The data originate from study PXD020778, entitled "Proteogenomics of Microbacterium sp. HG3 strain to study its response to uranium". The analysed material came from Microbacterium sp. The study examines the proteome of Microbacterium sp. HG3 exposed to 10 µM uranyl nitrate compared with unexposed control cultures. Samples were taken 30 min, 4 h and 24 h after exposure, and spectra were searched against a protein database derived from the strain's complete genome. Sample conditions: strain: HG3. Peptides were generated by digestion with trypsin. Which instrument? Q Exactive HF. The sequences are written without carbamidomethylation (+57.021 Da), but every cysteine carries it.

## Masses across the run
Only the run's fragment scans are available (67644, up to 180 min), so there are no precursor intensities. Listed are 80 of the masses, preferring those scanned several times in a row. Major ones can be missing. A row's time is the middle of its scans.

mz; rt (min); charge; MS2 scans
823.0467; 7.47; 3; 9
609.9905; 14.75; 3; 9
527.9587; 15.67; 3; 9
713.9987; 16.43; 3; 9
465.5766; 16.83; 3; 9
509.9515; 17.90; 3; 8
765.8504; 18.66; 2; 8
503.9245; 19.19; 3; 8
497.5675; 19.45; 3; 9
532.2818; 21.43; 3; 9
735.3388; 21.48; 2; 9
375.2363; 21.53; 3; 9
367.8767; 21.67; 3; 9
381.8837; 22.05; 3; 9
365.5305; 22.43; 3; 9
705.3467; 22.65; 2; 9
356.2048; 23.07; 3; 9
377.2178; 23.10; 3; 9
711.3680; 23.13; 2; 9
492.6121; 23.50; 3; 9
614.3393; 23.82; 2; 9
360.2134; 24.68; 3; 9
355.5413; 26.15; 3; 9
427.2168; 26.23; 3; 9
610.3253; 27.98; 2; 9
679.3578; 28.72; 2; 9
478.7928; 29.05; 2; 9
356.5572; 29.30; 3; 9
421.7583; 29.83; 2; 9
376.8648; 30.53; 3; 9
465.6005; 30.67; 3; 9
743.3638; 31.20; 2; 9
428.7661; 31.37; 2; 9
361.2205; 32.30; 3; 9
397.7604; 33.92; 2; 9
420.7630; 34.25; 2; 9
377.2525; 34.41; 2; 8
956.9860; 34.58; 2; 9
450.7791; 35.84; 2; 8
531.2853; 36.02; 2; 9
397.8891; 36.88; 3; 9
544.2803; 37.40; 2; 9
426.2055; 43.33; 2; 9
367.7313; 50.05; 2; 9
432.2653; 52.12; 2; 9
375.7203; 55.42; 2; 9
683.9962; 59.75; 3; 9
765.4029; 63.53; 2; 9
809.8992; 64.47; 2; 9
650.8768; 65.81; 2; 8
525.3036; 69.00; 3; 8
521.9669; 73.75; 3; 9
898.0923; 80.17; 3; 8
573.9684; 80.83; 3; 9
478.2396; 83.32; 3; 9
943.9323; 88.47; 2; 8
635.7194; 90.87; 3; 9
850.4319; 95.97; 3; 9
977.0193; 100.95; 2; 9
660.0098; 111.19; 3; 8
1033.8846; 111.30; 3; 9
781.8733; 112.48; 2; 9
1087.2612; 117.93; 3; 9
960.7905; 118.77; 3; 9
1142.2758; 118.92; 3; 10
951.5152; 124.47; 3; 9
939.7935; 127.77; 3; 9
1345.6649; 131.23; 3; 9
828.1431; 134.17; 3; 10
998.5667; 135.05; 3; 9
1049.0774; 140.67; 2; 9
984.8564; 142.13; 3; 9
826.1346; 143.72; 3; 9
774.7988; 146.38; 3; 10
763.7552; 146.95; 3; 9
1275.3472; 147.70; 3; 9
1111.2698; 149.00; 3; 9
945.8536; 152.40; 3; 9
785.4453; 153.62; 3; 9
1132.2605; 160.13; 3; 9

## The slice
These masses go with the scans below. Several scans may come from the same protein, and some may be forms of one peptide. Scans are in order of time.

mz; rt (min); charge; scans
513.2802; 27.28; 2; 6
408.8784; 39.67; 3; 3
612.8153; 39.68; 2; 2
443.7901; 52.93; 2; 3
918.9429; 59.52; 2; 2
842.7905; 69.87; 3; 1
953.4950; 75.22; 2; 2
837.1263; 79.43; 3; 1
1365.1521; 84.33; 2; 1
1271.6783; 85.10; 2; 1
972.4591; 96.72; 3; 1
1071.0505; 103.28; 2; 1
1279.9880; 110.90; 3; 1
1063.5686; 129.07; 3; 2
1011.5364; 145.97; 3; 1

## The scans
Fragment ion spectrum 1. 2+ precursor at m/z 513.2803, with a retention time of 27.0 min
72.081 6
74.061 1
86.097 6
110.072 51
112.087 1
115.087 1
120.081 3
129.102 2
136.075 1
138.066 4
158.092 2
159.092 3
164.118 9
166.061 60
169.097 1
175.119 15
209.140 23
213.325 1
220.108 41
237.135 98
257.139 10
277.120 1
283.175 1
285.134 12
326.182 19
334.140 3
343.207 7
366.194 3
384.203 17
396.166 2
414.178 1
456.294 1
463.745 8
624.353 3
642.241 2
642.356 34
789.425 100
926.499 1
Assigned peaks:
789.425 y(7)
237.135 b(2)
110.072 imm. H
642.356 y(6)
209.140 a(2)
326.182 y(3)-NH3
384.203 b(3)
175.119 y(1)
285.134 int HF
257.139 int HF-CO
463.745 y(8)(2+)
343.207 y(3)
72.081 imm. V
86.097 imm. L/I
334.140 int FEG
366.194 b(3)-H2O
120.081 imm. F
396.166 int HFE-H2O
158.092 y(1)-NH3
112.087 imm. R-NH3
169.097 int PA
414.178 int HFE
456.294 y(4)
277.120 int FE
Suggested sequence: VHFEGLPAR, 0.99
Protein: Urocanate hydratase (hutU, A0AAJ6ANV2, Microbacterium maritypicum)

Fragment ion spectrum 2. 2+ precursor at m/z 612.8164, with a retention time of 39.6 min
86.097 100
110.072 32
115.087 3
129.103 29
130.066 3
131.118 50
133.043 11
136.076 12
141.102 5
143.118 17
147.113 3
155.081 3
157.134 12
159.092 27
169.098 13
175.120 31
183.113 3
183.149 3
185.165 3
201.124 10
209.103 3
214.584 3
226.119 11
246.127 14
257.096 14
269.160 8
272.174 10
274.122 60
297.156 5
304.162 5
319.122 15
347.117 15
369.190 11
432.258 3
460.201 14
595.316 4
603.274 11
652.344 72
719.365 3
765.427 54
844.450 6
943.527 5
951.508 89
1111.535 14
Assigned peaks:
86.097 imm. L/I
951.508 y(7)
652.344 y(5)
274.122 b(2)
765.427 y(6)
175.120 y(1)
159.092 imm. W
347.117 int CW
319.122 int CW-CO
1111.535 y(8)
460.201 b(3)
246.127 a(2)
136.076 imm. Y
133.043 imm. C(cam)
304.162 y(2)
595.316 y(4)
432.258 y(3)
Suggested sequence: ICWLGYKER, 0.99
Protein: Urocanate hydratase (hutU, A0AAJ6ANV2, Microbacterium maritypicum)

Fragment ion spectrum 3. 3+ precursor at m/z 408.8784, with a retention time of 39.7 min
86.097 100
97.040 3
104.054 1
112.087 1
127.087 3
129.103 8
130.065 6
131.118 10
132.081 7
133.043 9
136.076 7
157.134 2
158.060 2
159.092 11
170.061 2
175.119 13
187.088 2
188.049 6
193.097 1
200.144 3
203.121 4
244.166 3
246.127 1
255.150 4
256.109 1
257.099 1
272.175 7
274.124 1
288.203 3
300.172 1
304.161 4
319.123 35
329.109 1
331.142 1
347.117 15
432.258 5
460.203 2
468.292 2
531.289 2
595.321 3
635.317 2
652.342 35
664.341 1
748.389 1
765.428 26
The same neutral mass as scan 2, in a different charge state and at about the same time. The peaks in common include that scan's b(2), b(3), y(1), y(2), y(3), y(4), y(5) and y(6).
Assigned peaks:
86.097 imm. L/I
652.342 y(5)
319.123 int CW-CO
765.428 y(6)
347.117 int CW
175.119 y(1)
159.092 imm. W
133.043 imm. C(cam)
272.175 int WL-CO
136.076 imm. Y
432.258 y(3)
304.161 y(2)
595.321 y(4)
635.317 y(5)-NH3
460.203 b(3)
256.109 b(2)-H2O
274.124 b(2)
112.087 imm. R-NH3
246.127 a(2)
300.172 int WL
Suggested sequence: ICWLGYKER, 0.99
Protein: Urocanate hydratase (hutU, A0AAJ6ANV2, Microbacterium maritypicum)

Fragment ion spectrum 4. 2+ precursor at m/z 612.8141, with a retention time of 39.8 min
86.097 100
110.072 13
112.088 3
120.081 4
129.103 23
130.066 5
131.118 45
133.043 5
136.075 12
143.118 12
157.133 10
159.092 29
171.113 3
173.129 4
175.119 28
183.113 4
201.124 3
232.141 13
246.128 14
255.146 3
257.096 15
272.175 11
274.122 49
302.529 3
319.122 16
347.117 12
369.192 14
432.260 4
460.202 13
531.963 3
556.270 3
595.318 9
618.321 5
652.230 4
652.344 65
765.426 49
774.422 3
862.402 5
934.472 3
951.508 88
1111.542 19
Same neutral mass as scan 3, at another charge and at about the same time. Shared peaks include scan 3's b(2), b(3), y(1), y(3), y(4), y(5) and y(6).
Assigned peaks:
86.097 imm. L/I
951.508 y(7)
652.344 y(5)
274.122 b(2)
765.426 y(6)
159.092 imm. W
175.119 y(1)
1111.542 y(8)
319.122 int CW-CO
246.128 a(2)
460.202 b(3)
143.118 int LG-CO
347.117 int CW
136.075 imm. Y
595.318 y(4)
133.043 imm. C(cam)
432.260 y(3)
556.270 y(8)(2+)
934.472 y(7)-NH3
171.113 int LG
112.088 imm. R-NH3
Suggested sequence: ICWLGYKER, 0.99
Protein: Urocanate hydratase (hutU, A0AAJ6ANV2, Microbacterium maritypicum)

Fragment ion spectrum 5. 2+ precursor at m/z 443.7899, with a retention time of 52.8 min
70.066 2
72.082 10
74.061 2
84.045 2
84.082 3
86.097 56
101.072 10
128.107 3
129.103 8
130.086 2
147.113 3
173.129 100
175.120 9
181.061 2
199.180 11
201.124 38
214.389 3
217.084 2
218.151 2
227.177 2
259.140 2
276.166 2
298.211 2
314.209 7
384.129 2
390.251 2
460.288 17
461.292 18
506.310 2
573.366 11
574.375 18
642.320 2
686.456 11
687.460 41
Assigned peaks:
173.129 a(2)
86.097 imm. L/I
201.124 b(2)
460.288 y(4)
199.180 int LI-CO
686.456 y(6)
72.082 imm. V
175.120 y(1)
314.209 b(3)
74.061 a(1)
227.177 int LI
259.140 y(2)-NH3
276.166 y(2)
298.211 int LIA
Suggested sequence: TVLIALTR, 0.98
Protein: Polyprenyl synthetase family protein (F6W70_10395, A0AAD3X5K7, Microbacterium maritypicum)

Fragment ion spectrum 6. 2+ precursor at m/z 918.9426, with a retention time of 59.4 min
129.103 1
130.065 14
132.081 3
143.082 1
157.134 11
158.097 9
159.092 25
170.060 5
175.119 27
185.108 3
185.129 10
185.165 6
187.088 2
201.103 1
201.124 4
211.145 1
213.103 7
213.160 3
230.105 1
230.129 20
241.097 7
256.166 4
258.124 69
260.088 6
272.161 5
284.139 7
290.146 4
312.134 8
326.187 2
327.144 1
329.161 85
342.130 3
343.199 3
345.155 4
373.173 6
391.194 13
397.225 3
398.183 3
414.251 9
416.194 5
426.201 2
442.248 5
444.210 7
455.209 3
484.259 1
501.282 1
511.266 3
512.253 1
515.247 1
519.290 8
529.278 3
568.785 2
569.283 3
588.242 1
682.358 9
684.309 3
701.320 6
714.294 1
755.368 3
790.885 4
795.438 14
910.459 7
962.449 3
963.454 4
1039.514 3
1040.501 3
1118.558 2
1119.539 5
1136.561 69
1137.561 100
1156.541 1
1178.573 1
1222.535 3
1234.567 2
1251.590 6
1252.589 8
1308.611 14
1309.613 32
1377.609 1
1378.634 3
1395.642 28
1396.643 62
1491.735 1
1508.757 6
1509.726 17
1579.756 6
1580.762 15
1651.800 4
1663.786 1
Assigned peaks:
329.161 b(3)
258.124 b(2)
1136.561 y(9)
1395.642 y(12)
175.119 y(1)
159.092 imm. W
230.129 a(2)
1308.611 y(11)
795.438 y(6)
391.194 y(3)
157.134 int AL-CO
185.129 int AL
414.251 a(4)
682.358 y(5)
519.290 y(4)
1252.589 y(10) M+1
910.459 y(7)
373.173 int LSGD
260.088 int SGD
701.320 b(7)
1579.756 y(14)
1251.590 y(10)
272.161 int ALS
442.248 b(4)
1119.539 y(9)-NH3
201.124 int LS
290.146 y(2)
256.166 int AAL
342.130 int DPE
529.278 b(5)
343.199 int AALS
511.266 b(5)-H2O
1039.514 y(8)
1118.558 y(9)-H2O
1234.567 y(10)-NH3
568.785 y(9)(2+)
143.082 int AA
501.282 y(4)-H2O
Suggested sequence: WAALSGDPEDIYKTDR, 0.99
Protein: Urocanate hydratase (hutU, A0AAJ6ANV2, Microbacterium maritypicum)

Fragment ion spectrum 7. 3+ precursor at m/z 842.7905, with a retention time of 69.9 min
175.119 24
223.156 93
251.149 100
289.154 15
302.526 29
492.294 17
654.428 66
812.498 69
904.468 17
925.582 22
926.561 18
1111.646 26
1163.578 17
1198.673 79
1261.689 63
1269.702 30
Assigned peaks:
251.149 b(2)
223.156 a(2)
1198.673 y(12)
812.498 y(8)
654.428 y(6)
1111.646 y(11)
175.119 y(1)
925.582 y(9)
492.294 b(5)
Suggested sequence: HLAGLKFNEM(+15.99)VASGELSAPIVIGR isolated at M+1, 0.85
Protein: Urocanate hydratase (hutU, A0AAJ6ANV2, Microbacterium maritypicum)

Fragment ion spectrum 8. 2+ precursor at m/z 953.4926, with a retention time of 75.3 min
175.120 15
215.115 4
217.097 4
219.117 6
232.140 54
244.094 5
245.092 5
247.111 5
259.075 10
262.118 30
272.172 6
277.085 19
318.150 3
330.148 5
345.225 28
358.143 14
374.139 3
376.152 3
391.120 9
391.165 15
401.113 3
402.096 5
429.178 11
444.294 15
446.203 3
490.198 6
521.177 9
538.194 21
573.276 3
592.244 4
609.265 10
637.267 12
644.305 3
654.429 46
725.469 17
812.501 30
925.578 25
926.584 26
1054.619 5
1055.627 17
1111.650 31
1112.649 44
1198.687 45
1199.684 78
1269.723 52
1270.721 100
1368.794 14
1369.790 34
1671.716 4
Assigned peaks:
232.140 y(2)
1269.723 y(13)
654.429 y(6)
1198.687 y(12)
1111.650 y(11)
812.501 y(8)
262.118 b(2)
345.225 y(3)
926.584 y(9) M+1
925.578 y(9)
538.194 b(4)
277.085 int EM(+15.99)
725.469 y(7)
175.120 y(1)
444.294 y(4)
391.165 b(3)
1368.794 y(14)
358.143 int EM(+15.99)V-H2O
637.267 b(5)
259.075 int EM(+15.99)-H2O
521.177 b(4)-NH3
490.198 int NEM(+15.99)V
219.117 int M(+15.99)V-CO
1054.619 y(10)
245.092 b(2)-NH3
247.111 int M(+15.99)V
244.094 int NE
215.115 y(2)-NH3
644.305 b(6)-CH4SO
318.150 int M(+15.99)VA
376.152 int EM(+15.99)V
374.139 b(3)-NH3
Suggested sequence: FNEM(+15.99)VASGELSAPIVIGR, 0.99
Protein: Urocanate hydratase (hutU, A0AAJ6ANV2, Microbacterium maritypicum)

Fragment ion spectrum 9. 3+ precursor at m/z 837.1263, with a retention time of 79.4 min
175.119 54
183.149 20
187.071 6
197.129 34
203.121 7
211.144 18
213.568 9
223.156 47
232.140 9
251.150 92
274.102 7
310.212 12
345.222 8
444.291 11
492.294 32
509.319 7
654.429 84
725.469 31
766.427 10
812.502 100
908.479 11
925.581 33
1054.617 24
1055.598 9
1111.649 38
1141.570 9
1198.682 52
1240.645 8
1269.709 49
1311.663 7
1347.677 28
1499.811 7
Against scan 8, this peptide measures about 603.39 Da heavier. Shared peaks include that scan's y(6), y(7), y(8), y(9), y(10), y(11), y(12) and y(13). Moved by the same mass: that scan's b(4) to 1141.570 (b(10) here), b(5) to 1240.645 (b(11) here).
Assigned peaks:
812.502 y(8)
251.150 b(2)
654.429 y(6)
175.119 y(1)
1198.682 y(12)
1269.709 y(13)
223.156 a(2)
1111.649 y(11)
925.581 y(9)
492.294 b(5)
725.469 y(7)
1054.617 y(10)
183.149 int PI-CO
211.144 int PI
310.212 int PIV
444.291 y(4)
232.140 y(2)
1141.570 b(10)
1240.645 b(11)
345.222 y(3)
274.102 int SGE
1499.811 y(15)
1311.663 b(12)
187.071 int GE
Suggested sequence: HLAGLKFNEMVASGELSAPIVIGR, 0.99
Protein: Urocanate hydratase (hutU, A0AAJ6ANV2, Microbacterium maritypicum)

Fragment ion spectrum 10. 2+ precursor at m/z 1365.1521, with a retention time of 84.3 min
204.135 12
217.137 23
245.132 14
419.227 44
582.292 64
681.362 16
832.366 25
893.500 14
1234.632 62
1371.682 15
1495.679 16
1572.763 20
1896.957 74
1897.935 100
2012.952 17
Assigned peaks:
1896.957 y(18)
582.292 y(6)
1234.632 y(12)
419.227 y(5)
832.366 b(7)
217.137 a(2)
681.362 y(7)
1371.682 y(13)
245.132 b(2)
893.500 y(9)
204.135 y(2)
Suggested sequence: MLMNNLDPEVAEHPEDLVVYGGTGK isolated at M+1, 0.85
Protein: Urocanate hydratase (hutU, A0AAJ6ANV2, Microbacterium maritypicum)

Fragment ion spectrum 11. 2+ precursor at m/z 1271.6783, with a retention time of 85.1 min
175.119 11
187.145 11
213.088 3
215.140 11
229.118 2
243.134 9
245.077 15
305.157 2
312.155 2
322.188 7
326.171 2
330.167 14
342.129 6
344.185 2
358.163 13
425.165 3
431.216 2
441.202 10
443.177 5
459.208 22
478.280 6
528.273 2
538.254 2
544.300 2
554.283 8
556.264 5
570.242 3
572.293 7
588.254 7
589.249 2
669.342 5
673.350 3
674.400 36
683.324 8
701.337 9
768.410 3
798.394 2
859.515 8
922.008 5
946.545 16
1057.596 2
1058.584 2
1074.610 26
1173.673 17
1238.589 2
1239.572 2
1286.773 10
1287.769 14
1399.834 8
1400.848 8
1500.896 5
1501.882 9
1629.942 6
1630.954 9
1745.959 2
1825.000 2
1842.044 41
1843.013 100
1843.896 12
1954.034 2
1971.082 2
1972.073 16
Assigned peaks:
1842.044 y(17)
674.400 y(6)
1074.610 y(10)
459.208 b(4)
1173.673 y(11)
946.545 y(9)
245.077 int DE
1287.769 y(12) M+1
330.167 b(3)
358.163 int LDE
187.145 a(2)
215.140 b(2)
175.119 y(1)
1286.773 y(12)
441.202 b(4)-H2O
1630.954 y(15) M+1
701.337 b(6)
243.134 int EL
683.324 b(6)-H2O
859.515 y(8)
1400.848 y(13) M+1
1399.834 y(13)
554.283 b(5)-H2O
572.293 b(5)
322.188 y(2)
478.280 y(4)
1629.942 y(15)
342.129 int EPD
669.342 int PDETLL
1500.896 y(14)
443.177 int PDET
556.264 int PDETL
213.088 int PD
1954.034 y(18)-NH3
544.300 a(5)
1825.000 y(17)-NH3
798.394 b(7)
1238.589 b(11)-H2O
312.155 b(3)-H2O
344.185 int ETL
1971.082 y(18)
431.216 a(4)
1057.596 y(10)-NH3
326.171 int ETL-H2O
229.118 int LD
305.157 y(2)-NH3
Suggested sequence: TLDELEPDETLLVQSGKPVGVFR, 0.99
Protein: Urocanate hydratase (hutU, A0AAJ6ANV2, Microbacterium maritypicum)

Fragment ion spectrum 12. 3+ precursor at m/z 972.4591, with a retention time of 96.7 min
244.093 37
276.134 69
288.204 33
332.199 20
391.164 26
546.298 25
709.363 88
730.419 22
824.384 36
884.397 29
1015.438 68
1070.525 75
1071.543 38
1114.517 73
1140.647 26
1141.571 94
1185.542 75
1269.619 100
Assigned peaks:
1269.619 y(12)
1141.571 y(10)
709.363 y(6)
1070.525 y(9)
1185.542 b(12)
1114.517 b(11)
276.134 int FQ
1015.438 b(10)
244.093 int QD
824.384 y(7)
288.204 y(2)
884.397 b(9)
391.164 int FQD
546.298 y(5)
Suggested sequence: ASM(+15.99)AAHVEAMVAFQDAGAAVFDYGNSIR, 0.80; alternatively ESM(+15.99)AAHVAAMVAFQDAGAAVFDYGNSIR, 0.10

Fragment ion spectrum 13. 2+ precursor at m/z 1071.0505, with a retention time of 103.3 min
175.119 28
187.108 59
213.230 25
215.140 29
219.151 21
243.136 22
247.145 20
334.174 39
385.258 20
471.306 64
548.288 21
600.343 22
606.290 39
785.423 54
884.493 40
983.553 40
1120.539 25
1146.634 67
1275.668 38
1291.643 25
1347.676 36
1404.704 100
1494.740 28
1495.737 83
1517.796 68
Assigned peaks:
1404.704 y(12)
1517.796 y(13)
1146.634 y(10)
471.306 y(4)
785.423 y(7)
884.493 y(8)
983.553 y(9)
606.290 b(5)-H2O
1275.668 y(11)
215.140 a(2)
175.119 y(1)
600.343 y(5)
243.136 b(2)
Suggested sequence: EIFSFLEEYVVGQEPAKR, 0.99
Protein: a variant or close relative of ATP-dependent Clp protease ATP-binding subunit ClpX (clpX, A0ACD4B9Y7, Microbacterium maritypicum)

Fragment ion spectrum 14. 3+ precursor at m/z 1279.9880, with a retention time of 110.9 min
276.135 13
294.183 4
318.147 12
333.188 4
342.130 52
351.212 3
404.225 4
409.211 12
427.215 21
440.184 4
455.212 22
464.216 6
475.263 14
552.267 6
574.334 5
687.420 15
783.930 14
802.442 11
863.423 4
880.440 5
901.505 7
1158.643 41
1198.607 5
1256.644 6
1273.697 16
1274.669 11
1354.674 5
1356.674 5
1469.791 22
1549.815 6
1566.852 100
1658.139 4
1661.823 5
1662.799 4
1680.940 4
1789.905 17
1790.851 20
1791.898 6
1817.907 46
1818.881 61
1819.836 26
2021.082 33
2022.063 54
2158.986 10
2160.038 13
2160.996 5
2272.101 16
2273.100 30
Assigned peaks:
1566.852 y(16)
342.130 int PED
1817.907 b(17)
1158.643 y(12)
2021.082 y(20)
2273.100 b(21) M+1
1469.791 y(15)
455.212 int PEDL
1789.905 a(17)
1273.697 y(13)
2272.101 b(21)
687.420 y(7)
783.930 y(16)(2+)
475.263 y(5)
276.135 int FQ
318.147 b(3)-H2O
409.211 int PPVD
802.442 y(8)
2158.986 b(20)
901.505 y(9)
1256.644 y(13)-NH3
1549.815 y(16)-NH3
552.267 int PEDLP
464.216 b(4)
1661.823 b(15)
1198.607 b(10)
574.334 y(6)
1356.674 b(12)
404.225 y(4)
333.188 y(3)
294.183 int PPV
351.212 int PPR
Suggested sequence: STFQPPRPWTASYAAGVPEDLPPVDGSLVDIVAASAR, 0.90

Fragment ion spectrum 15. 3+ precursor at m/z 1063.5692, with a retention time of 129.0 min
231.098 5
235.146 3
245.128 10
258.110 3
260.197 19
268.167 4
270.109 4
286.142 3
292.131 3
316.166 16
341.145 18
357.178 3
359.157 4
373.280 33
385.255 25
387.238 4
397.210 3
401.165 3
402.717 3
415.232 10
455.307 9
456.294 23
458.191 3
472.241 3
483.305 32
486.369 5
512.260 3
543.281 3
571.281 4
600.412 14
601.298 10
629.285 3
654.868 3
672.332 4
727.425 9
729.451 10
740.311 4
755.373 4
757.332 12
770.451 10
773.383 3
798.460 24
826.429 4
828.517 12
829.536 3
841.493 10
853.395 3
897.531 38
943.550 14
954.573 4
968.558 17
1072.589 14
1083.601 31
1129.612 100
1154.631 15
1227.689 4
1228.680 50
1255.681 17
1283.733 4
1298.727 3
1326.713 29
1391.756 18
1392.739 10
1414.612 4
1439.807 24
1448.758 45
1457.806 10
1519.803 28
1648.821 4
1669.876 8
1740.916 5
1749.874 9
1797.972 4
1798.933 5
Assigned peaks:
1129.612 y(10)
1228.680 y(11)
1448.758 y(13)
897.531 b(8)
373.280 y(3)
483.305 b(4)
1083.601 b(10)
1326.713 b(13)
1519.803 y(14)
1439.807 b(14)
798.460 b(7)
260.197 y(2)
1391.756 y(12)
1255.681 b(12)
968.558 b(9)
316.166 int PFA
1154.631 b(11)
600.412 y(5)
943.550 y(8)
1072.589 y(9)
828.517 y(7)
729.451 y(6)
601.298 int PFAVAD
245.128 int PF
415.232 int VPFA
727.425 b(6)
1749.874 y(16)
455.307 a(4)
1669.876 b(16)
1740.916 b(17)
231.098 int TE
486.369 y(4)
359.157 int ADAT
1797.972 b(18)
1648.821 y(15)
1227.689 a(12)
826.429 b(16)-H2O(2+)
357.178 int ENI
1298.727 a(13)
458.191 int DVEN
654.868 b(13)-H2O(2+)
258.110 int ADA
401.165 int VGED
286.142 int VAD
292.131 int AGY
Suggested sequence: RLNVPFAVADATALTEAGYVGEDVENILLK, 0.99
Protein: ATP-dependent Clp protease ATP-binding subunit ClpX (clpX, A0ACD4B9Y7, Microbacterium maritypicum)

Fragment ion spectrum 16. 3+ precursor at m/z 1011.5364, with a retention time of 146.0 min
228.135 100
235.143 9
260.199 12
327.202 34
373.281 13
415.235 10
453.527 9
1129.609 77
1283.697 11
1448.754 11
Relative to scan 15, this peptide measures about 156.10 Da lighter. Shared peaks include that scan's y(2), y(3), y(10) and y(13). Moved by the same mass: scan 15's b(4) to 327.202 (b(3) here), b(14) to 1283.697 (b(13) here).
Assigned peaks:
228.135 b(2)
1129.609 y(10)
327.202 b(3)
373.281 y(3)
260.199 y(2)
1448.754 y(13)
1283.697 b(13)
415.235 int VPFA
Suggested sequence: LNVPFAVADATALTEAGYVGEDVENILLK, 0.90
Protein: ATP-dependent Clp protease ATP-binding subunit ClpX (clpX, A0ACD4B9Y7, Microbacterium maritypicum)

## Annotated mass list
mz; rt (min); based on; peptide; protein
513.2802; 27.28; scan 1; VHFEGLPAR; hutU
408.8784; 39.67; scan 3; ICWLGYKER; hutU
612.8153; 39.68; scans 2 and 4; ICWLGYKER; hutU
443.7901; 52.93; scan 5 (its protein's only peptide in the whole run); TVLIALTR; Polyprenyl synthetase family protein (A0AAD3X5K7) (rests on one peptide)
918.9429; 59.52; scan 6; WAALSGDPEDIYKTDR; hutU
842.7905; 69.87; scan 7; HLAGLKFNEM(+15.99)VASGELSAPIVIGR isolated at M+1; hutU
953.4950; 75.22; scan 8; FNEM(+15.99)VASGELSAPIVIGR; hutU
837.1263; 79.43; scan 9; HLAGLKFNEMVASGELSAPIVIGR; hutU
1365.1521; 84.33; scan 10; MLMNNLDPEVAEHPEDLVVYGGTGK isolated at M+1; hutU
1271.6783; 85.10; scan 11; TLDELEPDETLLVQSGKPVGVFR; hutU
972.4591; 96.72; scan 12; ASM(+15.99)AAHVEAMVAFQDAGAAVFDYGNSIR (uncertain); -
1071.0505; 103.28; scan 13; EIFSFLEEYVVGQEPAKR; a variant or close relative of clpX
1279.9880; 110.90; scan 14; STFQPPRPWTASYAAGVPEDLPPVDGSLVDIVAASAR; -
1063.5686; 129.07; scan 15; RLNVPFAVADATALTEAGYVGEDVENILLK; clpX
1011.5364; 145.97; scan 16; LNVPFAVADATALTEAGYVGEDVENILLK; clpX

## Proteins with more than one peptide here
- Scans 1, 2, 3, 4, 6, 7, 8, 9, 10 and 11: 7 peptides of Urocanate hydratase (hutU, A0AAJ6ANV2, Microbacterium maritypicum). These scans cover residues 33-57, 71-93, 362-377 and 400-441 of its 554 residues.
- Scans 13, 15 and 16: 3 peptides of ATP-dependent Clp protease ATP-binding subunit ClpX (clpX, A0ACD4B9Y7, Microbacterium maritypicum) or of its close relatives.